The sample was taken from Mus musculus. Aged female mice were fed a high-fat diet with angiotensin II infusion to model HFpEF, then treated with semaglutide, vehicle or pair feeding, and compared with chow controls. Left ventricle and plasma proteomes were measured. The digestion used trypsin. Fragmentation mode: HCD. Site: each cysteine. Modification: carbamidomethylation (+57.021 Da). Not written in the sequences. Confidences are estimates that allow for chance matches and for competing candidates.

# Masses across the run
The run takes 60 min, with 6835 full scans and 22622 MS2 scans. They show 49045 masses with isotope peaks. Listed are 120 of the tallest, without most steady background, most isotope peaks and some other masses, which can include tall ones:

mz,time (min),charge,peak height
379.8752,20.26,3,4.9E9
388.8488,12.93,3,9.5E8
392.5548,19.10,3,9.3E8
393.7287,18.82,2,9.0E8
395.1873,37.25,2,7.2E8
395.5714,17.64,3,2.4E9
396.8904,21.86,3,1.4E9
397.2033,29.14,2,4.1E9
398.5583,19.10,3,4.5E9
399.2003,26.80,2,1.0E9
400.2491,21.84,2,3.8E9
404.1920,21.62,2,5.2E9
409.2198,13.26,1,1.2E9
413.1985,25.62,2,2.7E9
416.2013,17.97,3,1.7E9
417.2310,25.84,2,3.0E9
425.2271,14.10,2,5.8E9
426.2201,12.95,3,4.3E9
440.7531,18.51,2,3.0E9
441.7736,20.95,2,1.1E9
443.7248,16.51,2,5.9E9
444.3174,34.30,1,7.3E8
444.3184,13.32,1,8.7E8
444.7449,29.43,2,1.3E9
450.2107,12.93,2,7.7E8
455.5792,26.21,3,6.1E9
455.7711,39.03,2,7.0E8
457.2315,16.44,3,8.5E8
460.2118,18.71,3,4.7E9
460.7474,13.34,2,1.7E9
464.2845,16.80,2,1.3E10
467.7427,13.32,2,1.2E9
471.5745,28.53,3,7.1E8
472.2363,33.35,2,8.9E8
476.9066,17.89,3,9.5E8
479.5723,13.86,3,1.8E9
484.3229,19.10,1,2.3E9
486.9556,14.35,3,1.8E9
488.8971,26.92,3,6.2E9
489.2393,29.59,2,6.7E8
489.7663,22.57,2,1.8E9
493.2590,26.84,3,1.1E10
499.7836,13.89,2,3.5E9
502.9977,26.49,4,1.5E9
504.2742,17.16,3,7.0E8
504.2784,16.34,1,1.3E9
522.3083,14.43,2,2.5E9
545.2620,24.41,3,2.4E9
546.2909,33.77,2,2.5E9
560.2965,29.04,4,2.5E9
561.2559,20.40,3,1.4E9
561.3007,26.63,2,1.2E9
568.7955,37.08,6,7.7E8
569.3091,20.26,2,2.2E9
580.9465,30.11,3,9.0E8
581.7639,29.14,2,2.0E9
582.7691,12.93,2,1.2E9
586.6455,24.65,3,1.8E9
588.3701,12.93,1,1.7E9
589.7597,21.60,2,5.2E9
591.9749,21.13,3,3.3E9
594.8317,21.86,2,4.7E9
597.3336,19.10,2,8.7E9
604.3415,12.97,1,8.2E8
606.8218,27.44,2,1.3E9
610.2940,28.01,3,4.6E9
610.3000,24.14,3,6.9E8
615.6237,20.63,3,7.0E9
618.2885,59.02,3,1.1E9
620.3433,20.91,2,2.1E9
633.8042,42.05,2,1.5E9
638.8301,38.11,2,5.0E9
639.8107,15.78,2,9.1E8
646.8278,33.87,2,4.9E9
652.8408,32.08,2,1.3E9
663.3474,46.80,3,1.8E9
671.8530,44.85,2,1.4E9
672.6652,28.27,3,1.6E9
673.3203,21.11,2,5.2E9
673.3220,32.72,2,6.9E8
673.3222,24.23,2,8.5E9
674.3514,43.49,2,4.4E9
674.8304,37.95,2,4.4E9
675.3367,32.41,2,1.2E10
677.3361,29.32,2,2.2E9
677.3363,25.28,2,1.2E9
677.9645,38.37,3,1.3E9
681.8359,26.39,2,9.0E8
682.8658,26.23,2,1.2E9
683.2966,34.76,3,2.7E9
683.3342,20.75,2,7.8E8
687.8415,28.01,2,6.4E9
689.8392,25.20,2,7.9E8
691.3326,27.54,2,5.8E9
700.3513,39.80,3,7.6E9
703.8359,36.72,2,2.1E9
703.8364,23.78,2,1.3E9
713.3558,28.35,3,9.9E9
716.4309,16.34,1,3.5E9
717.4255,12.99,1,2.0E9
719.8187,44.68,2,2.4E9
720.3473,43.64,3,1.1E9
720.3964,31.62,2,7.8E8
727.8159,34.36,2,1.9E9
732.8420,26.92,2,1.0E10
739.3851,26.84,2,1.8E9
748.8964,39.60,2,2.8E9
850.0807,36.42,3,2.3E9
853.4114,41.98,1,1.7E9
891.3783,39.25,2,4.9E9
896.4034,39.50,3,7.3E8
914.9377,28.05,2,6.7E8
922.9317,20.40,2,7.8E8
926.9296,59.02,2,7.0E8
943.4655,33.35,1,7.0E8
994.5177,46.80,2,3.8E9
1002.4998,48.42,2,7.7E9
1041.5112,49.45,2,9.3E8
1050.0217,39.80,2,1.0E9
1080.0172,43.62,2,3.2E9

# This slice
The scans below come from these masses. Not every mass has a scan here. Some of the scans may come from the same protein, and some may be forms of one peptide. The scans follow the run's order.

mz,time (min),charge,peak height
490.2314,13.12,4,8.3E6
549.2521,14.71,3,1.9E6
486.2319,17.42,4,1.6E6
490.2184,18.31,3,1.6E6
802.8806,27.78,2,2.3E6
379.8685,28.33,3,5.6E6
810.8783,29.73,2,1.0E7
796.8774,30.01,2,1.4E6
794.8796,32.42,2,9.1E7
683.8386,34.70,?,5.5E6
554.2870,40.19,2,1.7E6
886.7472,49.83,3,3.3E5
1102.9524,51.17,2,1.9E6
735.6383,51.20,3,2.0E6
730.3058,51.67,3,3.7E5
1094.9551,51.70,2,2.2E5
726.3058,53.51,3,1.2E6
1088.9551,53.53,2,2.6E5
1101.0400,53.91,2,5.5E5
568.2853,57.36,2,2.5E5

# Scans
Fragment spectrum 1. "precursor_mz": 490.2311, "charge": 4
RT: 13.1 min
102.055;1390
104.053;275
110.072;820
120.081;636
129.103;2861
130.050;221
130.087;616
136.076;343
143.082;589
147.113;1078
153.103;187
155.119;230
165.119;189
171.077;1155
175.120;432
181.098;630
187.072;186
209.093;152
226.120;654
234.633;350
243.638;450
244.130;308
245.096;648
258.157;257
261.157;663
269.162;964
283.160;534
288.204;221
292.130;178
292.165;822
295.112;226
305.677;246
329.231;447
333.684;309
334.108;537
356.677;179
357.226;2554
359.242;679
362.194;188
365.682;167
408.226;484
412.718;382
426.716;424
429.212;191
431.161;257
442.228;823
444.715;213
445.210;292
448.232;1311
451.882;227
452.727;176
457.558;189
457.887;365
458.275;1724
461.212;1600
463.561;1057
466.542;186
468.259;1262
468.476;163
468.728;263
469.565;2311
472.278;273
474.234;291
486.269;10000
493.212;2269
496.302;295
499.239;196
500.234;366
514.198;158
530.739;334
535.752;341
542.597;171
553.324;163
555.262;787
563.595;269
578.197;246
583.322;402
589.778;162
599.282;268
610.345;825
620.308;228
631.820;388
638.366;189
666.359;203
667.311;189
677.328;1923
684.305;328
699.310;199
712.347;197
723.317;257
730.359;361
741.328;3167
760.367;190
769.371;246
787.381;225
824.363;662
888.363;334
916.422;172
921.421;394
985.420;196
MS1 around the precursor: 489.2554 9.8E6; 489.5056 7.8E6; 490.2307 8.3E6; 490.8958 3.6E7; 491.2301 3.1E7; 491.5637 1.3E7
Fragment ions:
* 102.06 = immonium E
* 104.05 = immonium M
* 110.07 = immonium H
* 136.08 = immonium Y
* 143.08 = a2
* 171.08 = b2
* 175.12 = y1
* 288.20 = y2
* 305.68 = y6^2
* 359.24 = y3
* 412.72 = y8-CH4SO^2
* 444.72 = y8^2
* 466.54 = y13^3
* 474.23 = parent-CH4SO^4
* 496.30 = y4
* 530.74 = y10^2
* 535.75 = b10^2
* 553.32 = y5
* 563.60 = y15^3
* 610.35 = y6
* 667.31 = y13-CH4SO^2
* 699.31 = y13^2
Proposed peptide: [Delta:H(2)C(2)]-SGVYKHEAGDMM[Oxidation]GGHAIR
Confidence in the match: 35%
Runners-up: [Delta:H(2)C(2)]-SGVYKHEAGDM[Oxidation]MGGHAIR, 30%
The fragments leave the site open.
Protein: Cathepsin B (Ctsb, P10605), if the peptide is right

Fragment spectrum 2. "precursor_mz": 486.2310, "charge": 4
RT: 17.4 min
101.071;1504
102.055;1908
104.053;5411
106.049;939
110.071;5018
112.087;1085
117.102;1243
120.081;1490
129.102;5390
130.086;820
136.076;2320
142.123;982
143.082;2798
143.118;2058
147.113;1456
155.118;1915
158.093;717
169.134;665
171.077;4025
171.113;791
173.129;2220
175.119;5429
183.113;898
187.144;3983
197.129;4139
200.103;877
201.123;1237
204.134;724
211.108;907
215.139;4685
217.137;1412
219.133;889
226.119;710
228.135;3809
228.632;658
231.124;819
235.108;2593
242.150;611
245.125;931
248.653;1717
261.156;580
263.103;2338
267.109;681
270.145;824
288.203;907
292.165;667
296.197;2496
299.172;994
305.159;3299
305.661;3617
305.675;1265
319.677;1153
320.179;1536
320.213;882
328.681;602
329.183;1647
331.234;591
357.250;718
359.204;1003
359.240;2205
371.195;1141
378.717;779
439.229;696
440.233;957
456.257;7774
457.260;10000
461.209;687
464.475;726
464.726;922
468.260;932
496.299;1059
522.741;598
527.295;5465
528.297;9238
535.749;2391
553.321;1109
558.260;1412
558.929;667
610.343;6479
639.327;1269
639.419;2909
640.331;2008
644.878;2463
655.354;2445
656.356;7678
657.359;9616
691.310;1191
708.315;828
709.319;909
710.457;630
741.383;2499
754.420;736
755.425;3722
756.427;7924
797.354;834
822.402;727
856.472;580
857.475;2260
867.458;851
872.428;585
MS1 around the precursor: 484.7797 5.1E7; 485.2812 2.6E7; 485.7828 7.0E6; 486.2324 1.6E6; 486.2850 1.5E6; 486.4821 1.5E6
Fragment ions:
* 102.06 = immonium E
* 104.05 = immonium M
* 110.07 = immonium H
* 112.09 = immonium R-NH3
* 136.08 = immonium Y
* 143.08 = a2
* 158.09 = y1-NH3
* 171.08 = b2
* 175.12 = y1
* 242.15 = a3
* 248.65 = y4^2
* 270.15 = b3
* 288.20 = y2
* 305.68 = y6^2
* 359.24 = y3
* 371.20 = y7^2
* 461.21 = y13^3
* 496.30 = y4
* 522.74 = y10^2
* 528.30 = internal-VYKH
* 535.75 = b10^2
* 553.32 = y5
* 558.26 = y11^2
* 610.34 = y6
* 691.31 = y13^2
* 741.38 = y7
* 872.43 = y8
Proposed peptide: [Delta:H(2)C(2)]-SGVYKHEAGDMMGGHAIR
Confidence in the match: 80%
Runners-up: nothing close
Protein: Cathepsin B (Ctsb, P10605), if the peptide is right

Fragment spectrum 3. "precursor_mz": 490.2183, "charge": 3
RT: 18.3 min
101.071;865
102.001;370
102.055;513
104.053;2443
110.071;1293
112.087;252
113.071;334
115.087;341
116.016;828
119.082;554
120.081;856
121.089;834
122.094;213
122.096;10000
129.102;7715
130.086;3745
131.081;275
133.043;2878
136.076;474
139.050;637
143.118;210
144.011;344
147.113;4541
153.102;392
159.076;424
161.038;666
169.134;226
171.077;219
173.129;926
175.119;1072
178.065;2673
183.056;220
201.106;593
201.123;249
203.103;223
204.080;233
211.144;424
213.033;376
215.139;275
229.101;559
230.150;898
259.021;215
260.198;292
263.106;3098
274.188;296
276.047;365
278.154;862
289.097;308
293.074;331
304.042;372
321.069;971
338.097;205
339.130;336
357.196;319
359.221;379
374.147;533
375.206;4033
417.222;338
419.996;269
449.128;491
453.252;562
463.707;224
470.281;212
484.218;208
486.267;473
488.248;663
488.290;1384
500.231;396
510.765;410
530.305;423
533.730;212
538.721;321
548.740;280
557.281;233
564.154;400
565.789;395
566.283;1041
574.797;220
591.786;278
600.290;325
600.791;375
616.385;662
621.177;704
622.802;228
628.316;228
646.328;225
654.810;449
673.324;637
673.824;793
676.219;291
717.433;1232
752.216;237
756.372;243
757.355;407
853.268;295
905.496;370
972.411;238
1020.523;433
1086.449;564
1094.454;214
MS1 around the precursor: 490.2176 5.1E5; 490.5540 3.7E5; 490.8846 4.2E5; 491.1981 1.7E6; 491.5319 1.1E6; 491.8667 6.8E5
Fragment ions:
* 101.07 = immonium Q
* 104.05 = immonium M
* 129.10 = y1-H2O
* 130.09 = y1-NH3
* 133.04 = a1
* 147.11 = y1
* 278.15 = y2
* 293.07 = a2
* 321.07 = b2
* 357.20 = y3-H2O
* 359.22 = y6^2
* 375.21 = y3
* 449.13 = b3
* 453.25 = y8^2
* 470.28 = y4-H2O
* 484.22 = parent-H2O^3
* 488.29 = y4
* 510.77 = y9^2
* 538.72 = b9-H2O^2
* 564.15 = b4
* 565.79 = y10-H2O^2
* 566.28 = y10-NH3^2
* 574.80 = y10^2
* 616.39 = y5
* 621.18 = b5
* 654.81 = y11^2
* 717.43 = y6
* 752.22 = b6
* 853.27 = b7
* 905.50 = y8
* 1020.52 = y9
* 1094.45 = b9
Proposed peptide: CCQDGMTKLPMK
Confidence in the match: 99%
Runners-up: nothing close
Protein: Complement C4-B (C4b, P01029) (or a close relative)

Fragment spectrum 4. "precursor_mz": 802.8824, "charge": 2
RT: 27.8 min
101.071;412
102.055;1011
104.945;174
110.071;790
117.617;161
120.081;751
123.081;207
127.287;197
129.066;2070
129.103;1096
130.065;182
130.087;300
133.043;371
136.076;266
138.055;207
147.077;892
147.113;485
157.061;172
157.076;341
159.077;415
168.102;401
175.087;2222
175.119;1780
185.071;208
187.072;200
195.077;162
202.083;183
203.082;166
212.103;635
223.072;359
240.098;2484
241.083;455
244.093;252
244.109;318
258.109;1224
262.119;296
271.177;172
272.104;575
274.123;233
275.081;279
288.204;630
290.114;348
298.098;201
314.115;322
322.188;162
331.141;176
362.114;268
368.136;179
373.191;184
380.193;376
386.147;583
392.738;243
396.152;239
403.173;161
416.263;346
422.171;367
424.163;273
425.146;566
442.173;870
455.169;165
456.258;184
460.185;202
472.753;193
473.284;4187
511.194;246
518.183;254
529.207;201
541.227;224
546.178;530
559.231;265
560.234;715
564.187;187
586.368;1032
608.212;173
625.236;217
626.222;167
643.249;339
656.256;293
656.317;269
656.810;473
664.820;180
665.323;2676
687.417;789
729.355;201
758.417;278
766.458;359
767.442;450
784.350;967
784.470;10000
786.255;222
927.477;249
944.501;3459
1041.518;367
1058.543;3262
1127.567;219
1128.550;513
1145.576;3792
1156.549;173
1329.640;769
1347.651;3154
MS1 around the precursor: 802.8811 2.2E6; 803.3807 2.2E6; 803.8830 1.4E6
Fragment ions:
* 101.07 = immonium Q
* 102.06 = a1
* 133.04 = immonium C(cam)
* 175.12 = y1
* 202.08 = internal-SN
* 240.10 = b2-H2O
* 241.08 = b2-NH3
* 258.11 = b2
* 262.12 = internal-W[Oxidation]S-CO
* 271.18 = y2-NH3
* 272.10 = internal-W[Oxidation]S-H2O
* 275.08 = internal-NC
* 288.20 = y2
* 290.11 = internal-W[Oxidation]S
* 331.14 = internal-QW[Oxidation]
* 362.11 = internal-SNC
* 392.74 = y7^2
* 416.26 = y3
* 442.17 = b3-H2O
* 456.26 = y4-NH3
* 460.19 = b3
* 472.75 = y8^2
* 473.28 = y4
* 529.21 = b4-H2O
* 564.19 = internal-W[Oxidation]SNC
* 586.37 = y5
* 643.25 = b5-H2O
* 665.32 = y11-H2O^2
* 687.42 = y6
* 729.36 = y12-H2O^2
* 766.46 = y7-H2O
* 767.44 = y7-NH3
* 784.47 = y7
* 927.48 = y8-NH3
* 944.50 = y8
* 1041.52 = y9-NH3
* 1058.54 = y9
* 1127.57 = y10-H2O
* 1128.55 = y10-NH3
* 1145.58 = y10
* 1329.64 = y11-H2O
* 1347.65 = y11
Proposed peptide: EQW[Oxidation]SNCPTIGQIR
Confidence in the match: 90%
Runners-up: nothing close
Protein: Cathepsin B (Ctsb, P10605)

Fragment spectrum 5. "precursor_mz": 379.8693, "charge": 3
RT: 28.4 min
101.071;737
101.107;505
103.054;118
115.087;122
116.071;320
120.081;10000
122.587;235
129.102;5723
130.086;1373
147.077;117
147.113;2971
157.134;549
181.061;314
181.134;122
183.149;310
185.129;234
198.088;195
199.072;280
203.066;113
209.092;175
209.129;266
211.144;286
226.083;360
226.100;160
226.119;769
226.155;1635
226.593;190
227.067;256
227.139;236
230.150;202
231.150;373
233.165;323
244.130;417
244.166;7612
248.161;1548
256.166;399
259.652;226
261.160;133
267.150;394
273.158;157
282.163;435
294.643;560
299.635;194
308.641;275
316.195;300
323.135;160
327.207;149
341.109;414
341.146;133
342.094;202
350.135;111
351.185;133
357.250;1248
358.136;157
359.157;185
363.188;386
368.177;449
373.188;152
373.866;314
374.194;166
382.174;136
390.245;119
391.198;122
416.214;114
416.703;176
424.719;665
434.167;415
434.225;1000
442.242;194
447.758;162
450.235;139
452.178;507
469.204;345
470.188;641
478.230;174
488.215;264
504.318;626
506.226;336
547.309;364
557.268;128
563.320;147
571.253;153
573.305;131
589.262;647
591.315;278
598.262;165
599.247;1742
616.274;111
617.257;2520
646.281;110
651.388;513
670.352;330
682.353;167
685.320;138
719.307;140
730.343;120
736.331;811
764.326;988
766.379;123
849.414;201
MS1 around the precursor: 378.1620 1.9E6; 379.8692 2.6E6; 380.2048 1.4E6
Fragment ions:
* 101.07 = a1
* 101.11 = immonium K
* 120.08 = immonium F
* 122.59 = y2^2
* 129.10 = y1-H2O
* 130.09 = y1-NH3
* 147.11 = y1
* 183.15 = internal-LP-CO
* 211.14 = internal-LP
* 226.08 = b2-H2O
* 226.16 = y2-H2O
* 227.07 = b2-NH3
* 227.14 = y2-NH3
* 233.17 = internal-FL-CO
* 244.13 = internal-DK
* 244.17 = y2
* 261.16 = internal-FL
* 308.64 = b5-H2O^2
* 341.11 = b3-H2O
* 342.09 = b3-NH3
* 357.25 = y3
* 359.16 = internal-DDK
* 373.87 = parent-H2O^3
* 374.19 = parent-NH3^3
* 382.17 = b6-H2O^2
* 390.25 = y6^2
* 391.20 = internal-DKF
* 447.76 = y7^2
* 469.20 = b4-H2O
* 470.19 = b4-NH3
* 504.32 = y4
* 506.23 = internal-DDKF
* 616.27 = b5-H2O
* 617.26 = b5-NH3
* 651.39 = y5
* 764.33 = b6-NH3
Proposed peptide: QDDKFFLPK
Confidence in the match: 99%
Runners-up: nothing close
Protein: Insulin-degrading enzyme (Ide, Q9JHR7)

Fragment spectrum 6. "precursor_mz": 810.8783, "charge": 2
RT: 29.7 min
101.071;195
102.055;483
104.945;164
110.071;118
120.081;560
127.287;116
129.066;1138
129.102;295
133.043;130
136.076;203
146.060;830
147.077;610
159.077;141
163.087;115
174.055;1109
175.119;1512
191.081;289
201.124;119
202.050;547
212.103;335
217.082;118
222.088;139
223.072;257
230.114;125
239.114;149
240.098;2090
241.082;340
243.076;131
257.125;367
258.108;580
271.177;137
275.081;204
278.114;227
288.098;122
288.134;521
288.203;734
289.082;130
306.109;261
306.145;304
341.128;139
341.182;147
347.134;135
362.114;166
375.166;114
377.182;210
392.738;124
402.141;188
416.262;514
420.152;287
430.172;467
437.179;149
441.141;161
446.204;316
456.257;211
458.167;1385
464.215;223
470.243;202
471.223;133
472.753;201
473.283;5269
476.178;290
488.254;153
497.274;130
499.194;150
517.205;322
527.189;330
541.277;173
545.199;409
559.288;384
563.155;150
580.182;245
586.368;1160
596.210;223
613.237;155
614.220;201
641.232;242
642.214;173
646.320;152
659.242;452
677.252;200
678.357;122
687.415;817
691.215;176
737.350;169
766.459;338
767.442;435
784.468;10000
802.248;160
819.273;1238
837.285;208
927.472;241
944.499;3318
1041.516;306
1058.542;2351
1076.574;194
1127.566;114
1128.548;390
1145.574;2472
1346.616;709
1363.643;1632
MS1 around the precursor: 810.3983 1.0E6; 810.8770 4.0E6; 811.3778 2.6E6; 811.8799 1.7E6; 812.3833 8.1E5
Relative to scan 4, the neutral mass is about 15.99 Da heavier. The peaks in common include scan 4's y5, y6, y7, y7^2, y8, y8^2, y9 and y10. Moved by the same mass: scan 4's b3 to 476.18, y11 to 1363.64.
Fragment ions:
* 101.07 = immonium Q
* 102.06 = a1
* 133.04 = immonium C(cam)
* 175.12 = y1
* 230.11 = a2
* 240.10 = b2-H2O
* 241.08 = b2-NH3
* 258.11 = b2
* 271.18 = y2-NH3
* 275.08 = internal-NC
* 278.11 = internal-W[Dioxidation]S-CO
* 288.10 = internal-W[Dioxidation]S-H2O
* 288.20 = y2
* 306.11 = internal-W[Dioxidation]S
* 347.13 = internal-QW[Dioxidation]
* 362.11 = internal-SNC
* 392.74 = y7^2
* 402.14 = internal-W[Dioxidation]SN-H2O
* 416.26 = y3
* 420.15 = internal-W[Dioxidation]SN
* 456.26 = y4-NH3
* 458.17 = b3-H2O
* 472.75 = y8^2
* 473.28 = y4
* 476.18 = b3
* 497.27 = internal-PTIGQ
* 545.20 = b4-H2O
* 580.18 = internal-W[Dioxidation]SNC
* 586.37 = y5
* 659.24 = b5-H2O
* 677.25 = b5
* 687.42 = y6
* 737.35 = y12-H2O^2
* 766.46 = y7-H2O
* 767.44 = y7-NH3
* 784.47 = y7
* 819.27 = b6-H2O
* 837.29 = b6
* 927.47 = y8-NH3
* 944.50 = y8
* 1041.52 = y9-NH3
* 1058.54 = y9
* 1127.57 = y10-H2O
* 1128.55 = y10-NH3
* 1145.57 = y10
* 1346.62 = y11-NH3
* 1363.64 = y11
Proposed peptide: EQW[Dioxidation]SNCPTIGQIR
Confidence in the match: 90%
Runners-up: nothing close
Protein: Cathepsin B (Ctsb, P10605)

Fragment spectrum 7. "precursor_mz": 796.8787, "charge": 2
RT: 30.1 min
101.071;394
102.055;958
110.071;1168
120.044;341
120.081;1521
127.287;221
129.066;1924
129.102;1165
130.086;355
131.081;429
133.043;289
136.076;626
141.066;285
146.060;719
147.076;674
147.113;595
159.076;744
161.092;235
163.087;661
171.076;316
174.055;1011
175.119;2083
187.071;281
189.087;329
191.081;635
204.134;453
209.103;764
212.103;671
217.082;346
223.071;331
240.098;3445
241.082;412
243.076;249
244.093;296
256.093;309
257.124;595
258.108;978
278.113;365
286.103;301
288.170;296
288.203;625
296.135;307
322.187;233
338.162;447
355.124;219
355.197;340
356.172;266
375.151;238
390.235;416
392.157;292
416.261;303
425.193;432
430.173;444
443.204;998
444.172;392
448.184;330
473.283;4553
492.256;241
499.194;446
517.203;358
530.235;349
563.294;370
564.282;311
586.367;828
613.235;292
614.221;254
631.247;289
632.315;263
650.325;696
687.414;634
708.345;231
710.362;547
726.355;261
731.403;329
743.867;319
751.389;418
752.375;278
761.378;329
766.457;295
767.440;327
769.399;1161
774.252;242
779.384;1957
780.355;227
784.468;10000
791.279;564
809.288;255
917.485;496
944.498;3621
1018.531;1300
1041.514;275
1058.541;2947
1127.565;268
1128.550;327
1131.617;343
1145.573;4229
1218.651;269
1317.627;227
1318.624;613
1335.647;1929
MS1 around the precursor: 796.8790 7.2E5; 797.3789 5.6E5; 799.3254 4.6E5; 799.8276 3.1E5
Relative to scan 4, the neutral mass is about 12.01 Da lighter. Shared peaks include that scan's y3, y4, y5, y6, y7, y8, y9 and y10. Moved by the same mass: scan 4's b3 to 448.18, y11 to 1335.65.
Fragment ions:
* 101.07 = immonium Q
* 102.06 = a1
* 133.04 = immonium C(cam)
* 175.12 = y1
* 240.10 = b2-H2O
* 241.08 = b2-NH3
* 258.11 = b2
* 278.11 = internal-W[Trp->Kynurenin]S
* 288.20 = y2
* 392.16 = internal-W[Trp->Kynurenin]SN
* 416.26 = y3
* 430.17 = b3-H2O
* 448.18 = b3
* 473.28 = y4
* 517.20 = b4-H2O
* 564.28 = y10-H2O^2
* 586.37 = y5
* 631.25 = b5-H2O
* 687.41 = y6
* 766.46 = y7-H2O
* 767.44 = y7-NH3
* 784.47 = y7
* 791.28 = b6-H2O
* 809.29 = b6
* 944.50 = y8
* 1041.51 = y9-NH3
* 1058.54 = y9
* 1127.57 = y10-H2O
* 1128.55 = y10-NH3
* 1145.57 = y10
* 1317.63 = y11-H2O
* 1318.62 = y11-NH3
* 1335.65 = y11
Proposed peptide: EQW[Trp->Kynurenin]SNCPTIGQIR
Confidence in the match: 90%
Runners-up: nothing close
Protein: Cathepsin B (Ctsb, P10605)

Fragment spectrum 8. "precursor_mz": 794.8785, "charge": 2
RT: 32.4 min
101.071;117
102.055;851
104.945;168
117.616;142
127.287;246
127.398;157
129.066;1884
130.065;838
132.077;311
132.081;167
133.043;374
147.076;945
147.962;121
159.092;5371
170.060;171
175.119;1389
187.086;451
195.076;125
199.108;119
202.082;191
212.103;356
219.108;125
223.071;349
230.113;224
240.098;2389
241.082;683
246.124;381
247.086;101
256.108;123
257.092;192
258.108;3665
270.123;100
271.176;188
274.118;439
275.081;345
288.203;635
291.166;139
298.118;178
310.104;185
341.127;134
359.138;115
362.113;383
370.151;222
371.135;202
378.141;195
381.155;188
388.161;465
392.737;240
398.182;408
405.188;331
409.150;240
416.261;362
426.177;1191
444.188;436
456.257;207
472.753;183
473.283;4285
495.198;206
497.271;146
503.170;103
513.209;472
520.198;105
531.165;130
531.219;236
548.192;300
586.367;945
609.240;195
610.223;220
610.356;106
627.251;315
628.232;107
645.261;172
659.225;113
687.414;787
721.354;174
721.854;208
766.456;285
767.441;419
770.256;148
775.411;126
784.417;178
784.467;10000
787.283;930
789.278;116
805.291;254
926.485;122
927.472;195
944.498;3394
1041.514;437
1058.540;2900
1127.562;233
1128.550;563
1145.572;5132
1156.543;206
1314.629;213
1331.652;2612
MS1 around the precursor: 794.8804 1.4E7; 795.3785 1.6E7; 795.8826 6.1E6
Relative to scan 7, this peptide measures about 4.00 Da lighter. Recurring here: scan 7's y3, y4, y5, y6, y7, y8, y9 and y10. Moved by the same mass: that scan's b3 to 444.19, b6 to 805.29, y11 to 1331.65.
Fragment ions:
* 101.07 = immonium Q
* 102.06 = a1
* 133.04 = immonium C(cam)
* 159.09 = immonium W
* 175.12 = y1
* 199.11 = internal-PT
* 202.08 = internal-SN
* 230.11 = a2
* 240.10 = b2-H2O
* 241.08 = b2-NH3
* 246.12 = internal-WS-CO
* 247.09 = internal-NC-CO
* 256.11 = internal-WS-H2O
* 258.11 = b2
* 271.18 = y2-NH3
* 274.12 = internal-WS
* 275.08 = internal-NC
* 288.20 = y2
* 341.13 = internal-CPT-H2O
* 359.14 = internal-CPT
* 362.11 = internal-SNC
* 370.15 = internal-WSN-H2O
* 388.16 = internal-WSN
* 392.74 = y7^2
* 416.26 = y3
* 426.18 = b3-H2O
* 444.19 = b3
* 456.26 = y4-NH3
* 472.75 = y8^2
* 473.28 = y4
* 497.27 = internal-PTIGQ
* 513.21 = b4-H2O
* 531.22 = b4
* 548.19 = internal-WSNC
* 586.37 = y5
* 610.36 = internal-PTIGQI
* 627.25 = b5-H2O
* 628.23 = b5-NH3
* 645.26 = b5
* 687.41 = y6
* 721.35 = y12-H2O^2
* 721.85 = y12-H2O^2+i
* 766.46 = y7-H2O
* 767.44 = y7-NH3
* 784.47 = y7
* 787.28 = b6-H2O
* 805.29 = b6
* 926.49 = y8-H2O
* 927.47 = y8-NH3
* 944.50 = y8
* 1041.51 = y9-NH3
* 1058.54 = y9
* 1127.56 = y10-H2O
* 1128.55 = y10-NH3
* 1145.57 = y10
* 1314.63 = y11-NH3
* 1331.65 = y11
Proposed peptide: EQWSNCPTIGQIR
Confidence in the match: 99%
Runners-up: nothing close
Protein: Cathepsin B (Ctsb, P10605)

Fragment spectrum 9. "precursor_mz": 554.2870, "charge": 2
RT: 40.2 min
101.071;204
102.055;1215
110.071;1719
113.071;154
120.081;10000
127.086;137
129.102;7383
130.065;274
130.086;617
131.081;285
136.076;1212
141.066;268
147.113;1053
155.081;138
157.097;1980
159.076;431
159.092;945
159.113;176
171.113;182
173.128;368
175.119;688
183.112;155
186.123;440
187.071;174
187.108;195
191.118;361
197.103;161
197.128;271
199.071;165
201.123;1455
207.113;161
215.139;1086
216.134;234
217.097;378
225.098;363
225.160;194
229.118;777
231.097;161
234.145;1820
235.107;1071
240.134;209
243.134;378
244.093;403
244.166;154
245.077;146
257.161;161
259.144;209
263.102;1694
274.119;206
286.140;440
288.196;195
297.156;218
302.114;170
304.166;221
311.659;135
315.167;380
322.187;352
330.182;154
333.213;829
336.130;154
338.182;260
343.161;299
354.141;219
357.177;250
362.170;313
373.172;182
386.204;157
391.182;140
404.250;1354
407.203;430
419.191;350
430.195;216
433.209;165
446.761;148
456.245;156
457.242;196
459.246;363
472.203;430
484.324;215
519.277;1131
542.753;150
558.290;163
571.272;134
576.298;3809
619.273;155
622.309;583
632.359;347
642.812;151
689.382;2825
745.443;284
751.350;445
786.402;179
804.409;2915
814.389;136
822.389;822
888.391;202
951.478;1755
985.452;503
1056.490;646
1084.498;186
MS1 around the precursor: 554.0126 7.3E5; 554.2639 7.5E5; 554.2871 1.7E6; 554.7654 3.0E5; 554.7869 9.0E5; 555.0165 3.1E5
Fragment ions:
* 120.08 = immonium F
* 129.10 = a2
* 130.09 = y1-NH3
* 147.11 = y1
* 157.10 = b2
* 159.08 = internal-DA-CO
* 159.11 = internal-VS-CO
* 171.11 = internal-LG
* 187.07 = internal-DA
* 187.11 = internal-VS
* 201.12 = internal-DL-CO
* 216.13 = y2-H2O
* 229.12 = internal-DL
* 234.15 = y2
* 235.11 = internal-FD-CO
* 244.09 = internal-GDA
* 263.10 = internal-FD
* 286.14 = internal-DLG
* 304.17 = b3
* 333.21 = y3
* 343.16 = internal-GDAV
* 357.18 = internal-LGDA
* 362.17 = internal-VFD
* 373.17 = internal-DAVS
* 404.25 = y4
* 419.19 = b4
* 433.21 = internal-FDLG
* 519.28 = y5
* 558.29 = y6-H2O
* 576.30 = y6
* 689.38 = y7
* 786.40 = y8-H2O
* 804.41 = y8
* 951.48 = y9
Proposed peptide: GVFDLGDAVSK
Confidence in the match: 99%
Runners-up: nothing close
Protein: Complement C4-B (C4b, P01029)

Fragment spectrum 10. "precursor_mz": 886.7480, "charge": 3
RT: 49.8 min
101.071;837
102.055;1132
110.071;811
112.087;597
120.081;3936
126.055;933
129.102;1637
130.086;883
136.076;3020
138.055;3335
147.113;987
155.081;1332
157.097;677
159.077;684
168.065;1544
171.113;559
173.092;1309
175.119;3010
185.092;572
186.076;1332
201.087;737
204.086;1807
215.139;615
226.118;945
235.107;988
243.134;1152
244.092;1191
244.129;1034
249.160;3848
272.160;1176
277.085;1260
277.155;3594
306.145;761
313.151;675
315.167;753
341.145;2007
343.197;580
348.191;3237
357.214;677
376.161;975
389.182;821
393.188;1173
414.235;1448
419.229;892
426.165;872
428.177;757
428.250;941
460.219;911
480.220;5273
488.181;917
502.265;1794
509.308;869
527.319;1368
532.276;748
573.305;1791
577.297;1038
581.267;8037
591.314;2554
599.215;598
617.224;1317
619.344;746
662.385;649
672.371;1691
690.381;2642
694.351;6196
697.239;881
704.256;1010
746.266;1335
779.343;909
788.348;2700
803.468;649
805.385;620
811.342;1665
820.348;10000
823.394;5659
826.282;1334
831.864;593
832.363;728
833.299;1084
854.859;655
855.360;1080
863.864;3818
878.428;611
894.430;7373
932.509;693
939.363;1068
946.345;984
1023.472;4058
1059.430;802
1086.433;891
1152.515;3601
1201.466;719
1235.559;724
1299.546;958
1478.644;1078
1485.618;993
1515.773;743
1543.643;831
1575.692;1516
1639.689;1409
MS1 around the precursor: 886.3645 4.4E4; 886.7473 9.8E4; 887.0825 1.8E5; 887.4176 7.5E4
Fragment ions:
* 102.06 = immonium E
* 112.09 = immonium R-NH3
* 136.08 = immonium Y
* 155.08 = internal-PG
* 157.10 = internal-SP-CO
* 171.11 = internal-AV
* 173.09 = internal-AT
* 175.12 = y1
* 185.09 = internal-SP
* 201.09 = internal-EA
* 215.14 = internal-LT
* 226.12 = internal-AAT-H2O
* 235.11 = internal-YA
* 243.13 = internal-IE
* 244.09 = internal-GGE
* 244.13 = internal-AAT
* 249.16 = a2
* 272.16 = internal-TAV
* 277.09 = internal-EM[Oxidation]
* 277.16 = b2
* 306.15 = internal-YAA
* 315.17 = internal-AATA
* 341.15 = internal-PGGE
* 343.20 = internal-ATAV
* 348.19 = b3
* 376.16 = y2-NH3
* 393.19 = y2
* 419.23 = b4
* 480.22 = y3
* 488.18 = internal-PGGEM[Oxidation]
* 502.27 = b5-H2O
* 573.31 = b6-H2O
* 581.27 = y4
* 591.31 = b6
* 617.22 = internal-PGGEM[Oxidation]E
* 662.39 = a7
* 672.37 = b7-H2O
* 690.38 = b7
* 694.35 = y5
* 788.35 = y14-CH4SO^2
* 803.47 = b8
* 805.39 = y6-H2O
* 811.34 = y14-H2O^2
* 820.35 = y14^2
* 823.39 = y6
* 831.86 = y15-CH4SO^2
* 832.36 = y15-CH4SO^2+i
* 854.86 = y15-H2O^2
* 855.36 = y15-H2O^2+i
* 863.86 = y15^2
* 894.43 = y7
* 932.51 = b9
* 1023.47 = y8
* 1152.52 = y9
* 1235.56 = y10-CH4SO
* 1299.55 = y10
* 1478.64 = y13-CH4SO
* 1485.62 = y12
* 1575.69 = y14-CH4SO
* 1639.69 = y14
Proposed peptide: LYAATAVIESPGGEM[Oxidation]EEAELTSW[Dioxidation]R
Confidence in the match: 90%
Runners-up: nothing close
Protein: Complement C4-B (C4b, P01029) (or a close relative)

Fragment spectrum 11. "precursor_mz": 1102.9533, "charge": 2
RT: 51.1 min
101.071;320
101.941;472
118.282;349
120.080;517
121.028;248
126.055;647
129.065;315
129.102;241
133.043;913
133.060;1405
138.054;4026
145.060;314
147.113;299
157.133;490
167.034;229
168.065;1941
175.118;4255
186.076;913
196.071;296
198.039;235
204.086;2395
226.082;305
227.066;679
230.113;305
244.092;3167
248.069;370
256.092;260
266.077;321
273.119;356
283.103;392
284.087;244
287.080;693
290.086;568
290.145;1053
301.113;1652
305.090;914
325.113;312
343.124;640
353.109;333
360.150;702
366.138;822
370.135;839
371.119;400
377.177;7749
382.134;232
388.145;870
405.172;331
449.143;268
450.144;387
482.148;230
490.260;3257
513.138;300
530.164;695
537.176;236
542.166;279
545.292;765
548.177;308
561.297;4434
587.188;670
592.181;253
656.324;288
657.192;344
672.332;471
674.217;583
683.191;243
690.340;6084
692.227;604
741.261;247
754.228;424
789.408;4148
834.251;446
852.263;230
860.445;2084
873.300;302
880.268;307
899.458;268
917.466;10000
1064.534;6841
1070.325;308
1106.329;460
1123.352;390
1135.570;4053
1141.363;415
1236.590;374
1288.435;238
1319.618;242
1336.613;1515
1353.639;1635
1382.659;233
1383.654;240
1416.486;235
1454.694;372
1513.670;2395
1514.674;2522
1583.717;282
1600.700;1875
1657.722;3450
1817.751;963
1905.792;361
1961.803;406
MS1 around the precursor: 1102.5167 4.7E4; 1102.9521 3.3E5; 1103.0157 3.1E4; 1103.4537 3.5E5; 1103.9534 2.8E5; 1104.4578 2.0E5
Fragment ions:
* 101.07 = immonium Q
* 120.08 = immonium F
* 129.07 = internal-GA
* 133.04 = immonium C(cam)
* 145.06 = internal-GS
* 175.12 = y1
* 226.08 = b2-H2O
* 227.07 = b2-NH3
* 244.09 = b2
* 248.07 = internal-SC
* 273.12 = a3
* 283.10 = b3-H2O
* 284.09 = b3-NH3
* 287.08 = internal-GSC-H2O
* 290.15 = y2
* 301.11 = b3
* 305.09 = internal-GSC
* 360.15 = y3-NH3
* 370.14 = b4-H2O
* 371.12 = b4-NH3
* 377.18 = y3
* 388.15 = b4
* 450.14 = internal-CW[Dioxidation]A
* 490.26 = y4
* 530.16 = b5-H2O
* 537.18 = internal-SCW[Dioxidation]A
* 548.18 = b5
* 561.30 = y5
* 587.19 = b6-H2O
* 672.33 = y6-H2O
* 674.22 = b7-H2O
* 690.34 = y6
* 692.23 = b7
* 789.41 = y7
* 834.25 = b8-H2O
* 852.26 = b8
* 860.45 = y8
* 899.46 = y9-H2O
* 917.47 = y9
* 1064.53 = y10
* 1070.33 = b9
* 1123.35 = b10-H2O
* 1135.57 = y11
* 1141.36 = b10
* 1288.44 = b11
* 1336.61 = y12-NH3
* 1353.64 = y12
* 1416.49 = b13
* 1513.67 = y13
* 1514.67 = y13+i
* 1600.70 = y14
* 1657.72 = y15
* 1817.75 = y16
* 1961.80 = y18
Proposed peptide: DQGSCGSCW[Dioxidation]AFGAVEAISDR
Confidence in the match: 90%
Runners-up: nothing close
Protein: Cathepsin B (Ctsb, P10605)

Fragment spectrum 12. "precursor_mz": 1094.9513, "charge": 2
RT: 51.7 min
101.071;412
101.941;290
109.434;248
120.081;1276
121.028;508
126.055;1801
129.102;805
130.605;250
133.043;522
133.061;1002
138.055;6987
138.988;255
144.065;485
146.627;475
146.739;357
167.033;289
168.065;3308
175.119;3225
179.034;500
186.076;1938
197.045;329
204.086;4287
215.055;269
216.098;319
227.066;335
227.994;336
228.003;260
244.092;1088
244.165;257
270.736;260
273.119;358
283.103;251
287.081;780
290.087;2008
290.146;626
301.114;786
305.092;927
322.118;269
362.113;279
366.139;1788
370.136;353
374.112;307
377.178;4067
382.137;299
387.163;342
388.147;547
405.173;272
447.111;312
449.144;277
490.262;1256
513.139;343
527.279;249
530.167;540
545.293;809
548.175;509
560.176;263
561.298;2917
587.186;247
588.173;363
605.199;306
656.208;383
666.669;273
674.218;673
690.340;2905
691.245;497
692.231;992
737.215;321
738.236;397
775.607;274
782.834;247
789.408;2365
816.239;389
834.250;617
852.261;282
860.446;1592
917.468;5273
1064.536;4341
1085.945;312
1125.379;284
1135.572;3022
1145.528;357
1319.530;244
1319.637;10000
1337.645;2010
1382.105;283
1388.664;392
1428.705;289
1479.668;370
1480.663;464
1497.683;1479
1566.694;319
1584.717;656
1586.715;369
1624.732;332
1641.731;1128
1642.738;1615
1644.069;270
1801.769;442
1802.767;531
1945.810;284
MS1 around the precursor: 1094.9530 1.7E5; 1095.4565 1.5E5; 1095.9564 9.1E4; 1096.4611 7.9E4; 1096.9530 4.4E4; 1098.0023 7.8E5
Against scan 11, the neutral mass is about 16.00 Da lighter. Shared peaks include scan 11's y4, y5, y6, y7, y8, y9, y10 and y11. Shifted by that mass: scan 11's b10 to 1125.38, y12 to 1337.65, y13 to 1497.68, y14 to 1584.72, y15 to 1641.73.
Fragment ions:
* 101.07 = immonium Q
* 120.08 = immonium F
* 133.04 = immonium C(cam)
* 175.12 = y1
* 216.10 = a2
* 227.07 = b2-NH3
* 244.09 = b2
* 273.12 = a3
* 283.10 = b3-H2O
* 287.08 = internal-GSC-H2O
* 290.15 = y2
* 301.11 = b3
* 305.09 = internal-GSC
* 362.11 = internal-GSCG
* 370.14 = b4-H2O
* 377.18 = y3
* 388.15 = b4
* 490.26 = y4
* 530.17 = b5-H2O
* 548.18 = b5
* 561.30 = y5
* 587.19 = b6-H2O
* 588.17 = b6-NH3
* 605.20 = b6
* 674.22 = b7-H2O
* 690.34 = y6
* 692.23 = b7
* 789.41 = y7
* 834.25 = b8-H2O
* 852.26 = b8
* 860.45 = y8
* 917.47 = y9
* 1064.54 = y10
* 1085.95 = parent-H2O^2
* 1125.38 = b10
* 1135.57 = y11
* 1319.64 = y12-H2O
* 1337.65 = y12
* 1479.67 = y13-H2O
* 1480.66 = y13-NH3
* 1497.68 = y13
* 1566.69 = y14-H2O
* 1584.72 = y14
* 1641.73 = y15
* 1642.74 = y15+i
* 1801.77 = y16
* 1802.77 = y16+i
* 1945.81 = y18
Proposed peptide: DQGSCGSCW[Oxidation]AFGAVEAISDR
Confidence in the match: 90%
Runners-up: nothing close
Protein: Cathepsin B (Ctsb, P10605)

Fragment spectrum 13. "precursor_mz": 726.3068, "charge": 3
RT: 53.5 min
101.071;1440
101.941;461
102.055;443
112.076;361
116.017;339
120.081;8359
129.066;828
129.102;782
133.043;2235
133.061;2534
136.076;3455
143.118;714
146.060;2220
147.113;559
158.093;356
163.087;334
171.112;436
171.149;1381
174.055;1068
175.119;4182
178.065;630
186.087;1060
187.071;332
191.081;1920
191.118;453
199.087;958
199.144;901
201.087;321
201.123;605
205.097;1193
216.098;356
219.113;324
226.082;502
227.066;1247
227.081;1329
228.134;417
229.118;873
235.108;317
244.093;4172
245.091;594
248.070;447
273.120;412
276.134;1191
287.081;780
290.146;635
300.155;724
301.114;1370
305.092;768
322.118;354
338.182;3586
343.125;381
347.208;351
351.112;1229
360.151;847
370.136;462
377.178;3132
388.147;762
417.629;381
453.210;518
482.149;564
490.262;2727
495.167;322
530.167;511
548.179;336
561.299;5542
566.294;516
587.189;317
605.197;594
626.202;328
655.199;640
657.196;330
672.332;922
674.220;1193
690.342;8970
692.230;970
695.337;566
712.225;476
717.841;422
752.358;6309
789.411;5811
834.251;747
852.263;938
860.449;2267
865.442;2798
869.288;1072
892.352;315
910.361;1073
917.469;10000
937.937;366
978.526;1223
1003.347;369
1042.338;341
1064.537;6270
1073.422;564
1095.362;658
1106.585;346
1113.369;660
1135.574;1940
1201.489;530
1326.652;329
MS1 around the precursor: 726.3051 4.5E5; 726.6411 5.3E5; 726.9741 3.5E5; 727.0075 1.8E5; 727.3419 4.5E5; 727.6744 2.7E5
Relative to scan 12, this peptide measures about 11.99 Da lighter. The peaks in common include scan 12's y4, y5, y6, y7, y8, y9, y10 and y11. Shifted by that mass: scan 12's b10 to 1113.37.
Fragment ions:
* 101.07 = immonium Q
* 102.06 = immonium E
* 120.08 = immonium F
* 129.07 = internal-GA
* 133.04 = immonium C(cam)
* 143.12 = internal-AV-CO
* 158.09 = y1-NH3
* 171.11 = internal-AV
* 175.12 = y1
* 186.09 = internal-QG
* 191.12 = internal-AF-CO
* 201.09 = internal-EA
* 201.12 = internal-IS
* 205.10 = internal-FG
* 216.10 = a2
* 219.11 = internal-AF
* 226.08 = b2-H2O
* 227.07 = b2-NH3
* 228.13 = internal-GAV
* 229.12 = internal-VE
* 244.09 = b2
* 248.07 = internal-SC
* 273.12 = a3
* 276.13 = internal-AFG
* 287.08 = internal-GSC-H2O
* 290.15 = y2
* 300.16 = internal-AVE
* 301.11 = b3
* 305.09 = internal-GSC
* 351.11 = internal-CW[Trp->Kynurenin]
* 360.15 = y3-NH3
* 370.14 = b4-H2O
* 377.18 = y3
* 388.15 = b4
* 490.26 = y4
* 495.17 = internal-GSCW[Trp->Kynurenin]
* 530.17 = b5-H2O
* 548.18 = b5
* 561.30 = y5
* 587.19 = b6-H2O
* 605.20 = b6
* 672.33 = y6-H2O
* 674.22 = b7-H2O
* 690.34 = y6
* 692.23 = b7
* 789.41 = y7
* 834.25 = b8-H2O
* 852.26 = b8
* 860.45 = y8
* 917.47 = y9
* 1042.34 = b9
* 1064.54 = y10
* 1095.36 = b10-H2O
* 1113.37 = b10
* 1135.57 = y11
Proposed peptide: DQGSCGSCW[Trp->Kynurenin]AFGAVEAISDR
Confidence in the match: 90%
Runners-up: nothing close
Protein: Cathepsin B (Ctsb, P10605)

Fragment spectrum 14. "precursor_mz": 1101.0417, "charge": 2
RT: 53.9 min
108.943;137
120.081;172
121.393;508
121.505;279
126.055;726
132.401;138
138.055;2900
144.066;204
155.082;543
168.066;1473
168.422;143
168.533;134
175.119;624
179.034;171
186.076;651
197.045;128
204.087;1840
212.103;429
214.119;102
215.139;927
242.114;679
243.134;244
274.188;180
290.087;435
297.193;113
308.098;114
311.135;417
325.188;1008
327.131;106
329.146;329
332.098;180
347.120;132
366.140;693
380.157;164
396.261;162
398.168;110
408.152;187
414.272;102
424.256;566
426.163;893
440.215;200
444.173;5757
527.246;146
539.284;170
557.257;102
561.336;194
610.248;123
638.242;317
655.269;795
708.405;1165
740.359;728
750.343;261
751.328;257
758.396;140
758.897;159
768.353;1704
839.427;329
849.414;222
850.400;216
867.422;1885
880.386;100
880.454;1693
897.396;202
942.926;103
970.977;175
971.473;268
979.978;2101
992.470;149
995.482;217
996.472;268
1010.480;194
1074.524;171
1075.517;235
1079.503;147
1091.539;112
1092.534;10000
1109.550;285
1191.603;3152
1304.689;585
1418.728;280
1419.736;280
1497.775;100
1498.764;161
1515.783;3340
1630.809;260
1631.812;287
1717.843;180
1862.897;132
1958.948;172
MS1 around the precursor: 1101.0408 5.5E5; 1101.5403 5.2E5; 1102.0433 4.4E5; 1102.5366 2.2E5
Fragment ions:
* 120.08 = immonium F
* 155.08 = internal-PG
* 175.12 = y1
* 212.10 = internal-PN
* 215.14 = a2
* 242.11 = internal-PGS
* 243.13 = b2
* 274.19 = y2
* 325.19 = internal-PNI
* 327.13 = internal-DPN
* 329.15 = internal-PGSS
* 347.12 = internal-GSSD
* 424.26 = internal-PNIV
* 440.22 = internal-DPNI
* 444.17 = internal-PGSSD
* 561.34 = y5
* 708.41 = y6
* 758.40 = y14^2
* 758.90 = y14^2+i
* 880.45 = y8
* 897.40 = b9
* 970.98 = y19-H2O^2
* 971.47 = y19-NH3^2
* 979.98 = y19^2
* 992.47 = b10-H2O
* 995.48 = y9
* 1010.48 = b10
* 1074.52 = y10-H2O
* 1075.52 = y10-NH3
* 1091.54 = b11-H2O
* 1092.53 = y10
* 1109.55 = b11
* 1191.60 = y11
* 1304.69 = y12
* 1418.73 = y13
* 1419.74 = y13+i
* 1497.78 = y14-H2O
* 1498.76 = y14-NH3
* 1515.78 = y14
* 1630.81 = y15
* 1631.81 = y15+i
* 1717.84 = y16
* 1958.95 = y19
Proposed peptide: EIPGSSDPNIVPDGDFSSLVR
Confidence in the match: 99%
Runners-up: nothing close
Protein: Complement C4-B (C4b, P01029)

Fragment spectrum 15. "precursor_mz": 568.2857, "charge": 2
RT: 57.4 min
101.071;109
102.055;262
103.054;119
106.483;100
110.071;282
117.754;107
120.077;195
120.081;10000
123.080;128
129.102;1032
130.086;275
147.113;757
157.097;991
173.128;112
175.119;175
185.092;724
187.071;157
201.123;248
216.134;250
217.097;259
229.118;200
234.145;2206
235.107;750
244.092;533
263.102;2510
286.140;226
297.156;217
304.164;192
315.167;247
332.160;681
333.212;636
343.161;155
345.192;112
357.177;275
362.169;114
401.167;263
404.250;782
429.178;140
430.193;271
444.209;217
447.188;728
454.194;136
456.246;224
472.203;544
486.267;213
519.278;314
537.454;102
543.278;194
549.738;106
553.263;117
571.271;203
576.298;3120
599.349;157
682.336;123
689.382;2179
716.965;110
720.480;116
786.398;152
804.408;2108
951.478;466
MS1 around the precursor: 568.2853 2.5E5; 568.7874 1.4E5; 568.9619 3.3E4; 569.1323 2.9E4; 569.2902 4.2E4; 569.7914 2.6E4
Relative to scan 9, the neutral mass is about 28.00 Da heavier. Recurring here: scan 9's y2, y3, y4, y5, y6, y7, y8 and y9. Moved by the same mass: that scan's b2 to 185.09, b3 to 332.16, b4 to 447.19.
Fragment ions:
* 120.08 = immonium F
* 129.10 = y1-H2O
* 130.09 = y1-NH3
* 147.11 = y1
* 157.10 = a2
* 185.09 = b2
* 187.07 = internal-DA
* 201.12 = internal-DL-CO
* 216.13 = y2-H2O
* 229.12 = internal-DL
* 234.15 = y2
* 235.11 = internal-FD-CO
* 244.09 = internal-GDA
* 263.10 = internal-FD
* 286.14 = internal-DLG
* 304.16 = a3
* 332.16 = b3
* 333.21 = y3
* 343.16 = internal-GDAV
* 345.19 = y7^2
* 357.18 = internal-LGDA
* 362.17 = internal-VFD
* 401.17 = internal-DLGD
* 404.25 = y4
* 429.18 = b4-H2O
* 447.19 = b4
* 519.28 = y5
* 576.30 = y6
* 689.38 = y7
* 786.40 = y8-H2O
* 804.41 = y8
* 951.48 = y9
Proposed peptide: [Formyl]-GVFDLGDAVSK
Confidence in the match: 85%
Runners-up: nothing close
Protein: Complement C4-B (C4b, P01029)

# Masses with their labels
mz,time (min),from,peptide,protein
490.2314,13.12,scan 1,[Delta:H(2)C(2)]-SGVYKHEAGDMM[Oxidation]GGHAIR (only a guess),"Ctsb, if the peptide is right"
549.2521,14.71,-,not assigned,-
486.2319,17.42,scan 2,[Delta:H(2)C(2)]-SGVYKHEAGDMMGGHAIR (uncertain),"Ctsb, if the peptide is right"
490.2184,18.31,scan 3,CCQDGMTKLPMK,C4b (or a close relative)
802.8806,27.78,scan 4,EQW[Oxidation]SNCPTIGQIR,Ctsb
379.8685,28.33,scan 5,QDDKFFLPK,Ide
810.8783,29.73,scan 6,EQW[Dioxidation]SNCPTIGQIR,Ctsb
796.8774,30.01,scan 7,EQW[Trp->Kynurenin]SNCPTIGQIR,Ctsb
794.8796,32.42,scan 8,EQWSNCPTIGQIR,Ctsb
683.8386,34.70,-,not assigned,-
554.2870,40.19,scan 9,GVFDLGDAVSK,C4b
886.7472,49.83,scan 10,LYAATAVIESPGGEM[Oxidation]EEAELTSW[Dioxidation]R,C4b (or a close relative)
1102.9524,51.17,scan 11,DQGSCGSCW[Dioxidation]AFGAVEAISDR,Ctsb
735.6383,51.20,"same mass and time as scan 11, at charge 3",DQGSCGSCW[Dioxidation]AFGAVEAISDR,Ctsb
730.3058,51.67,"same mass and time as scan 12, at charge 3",DQGSCGSCW[Oxidation]AFGAVEAISDR,Ctsb
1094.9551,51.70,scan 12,DQGSCGSCW[Oxidation]AFGAVEAISDR,Ctsb
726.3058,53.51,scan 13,DQGSCGSCW[Trp->Kynurenin]AFGAVEAISDR,Ctsb
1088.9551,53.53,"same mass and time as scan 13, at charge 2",DQGSCGSCW[Trp->Kynurenin]AFGAVEAISDR,Ctsb
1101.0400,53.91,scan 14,EIPGSSDPNIVPDGDFSSLVR,C4b
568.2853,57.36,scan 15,[Formyl]-GVFDLGDAVSK,C4b

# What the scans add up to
- Scans 3, 9, 10, 14 and 15: 4 peptides of Complement C4-B (C4b, P01029). These scans cover residues 336-359, 700-711, 915-925 and 955-975 of its 1738 residues. 2 of the peptides could also come from a close relative.
- Scans 4, 6, 7, 8, 11, 12 and 13: 2 peptides of Cathepsin B (Ctsb, P10605). These scans cover residues 88-120 of its 339 residues. Scans 1 and 2 may belong here too.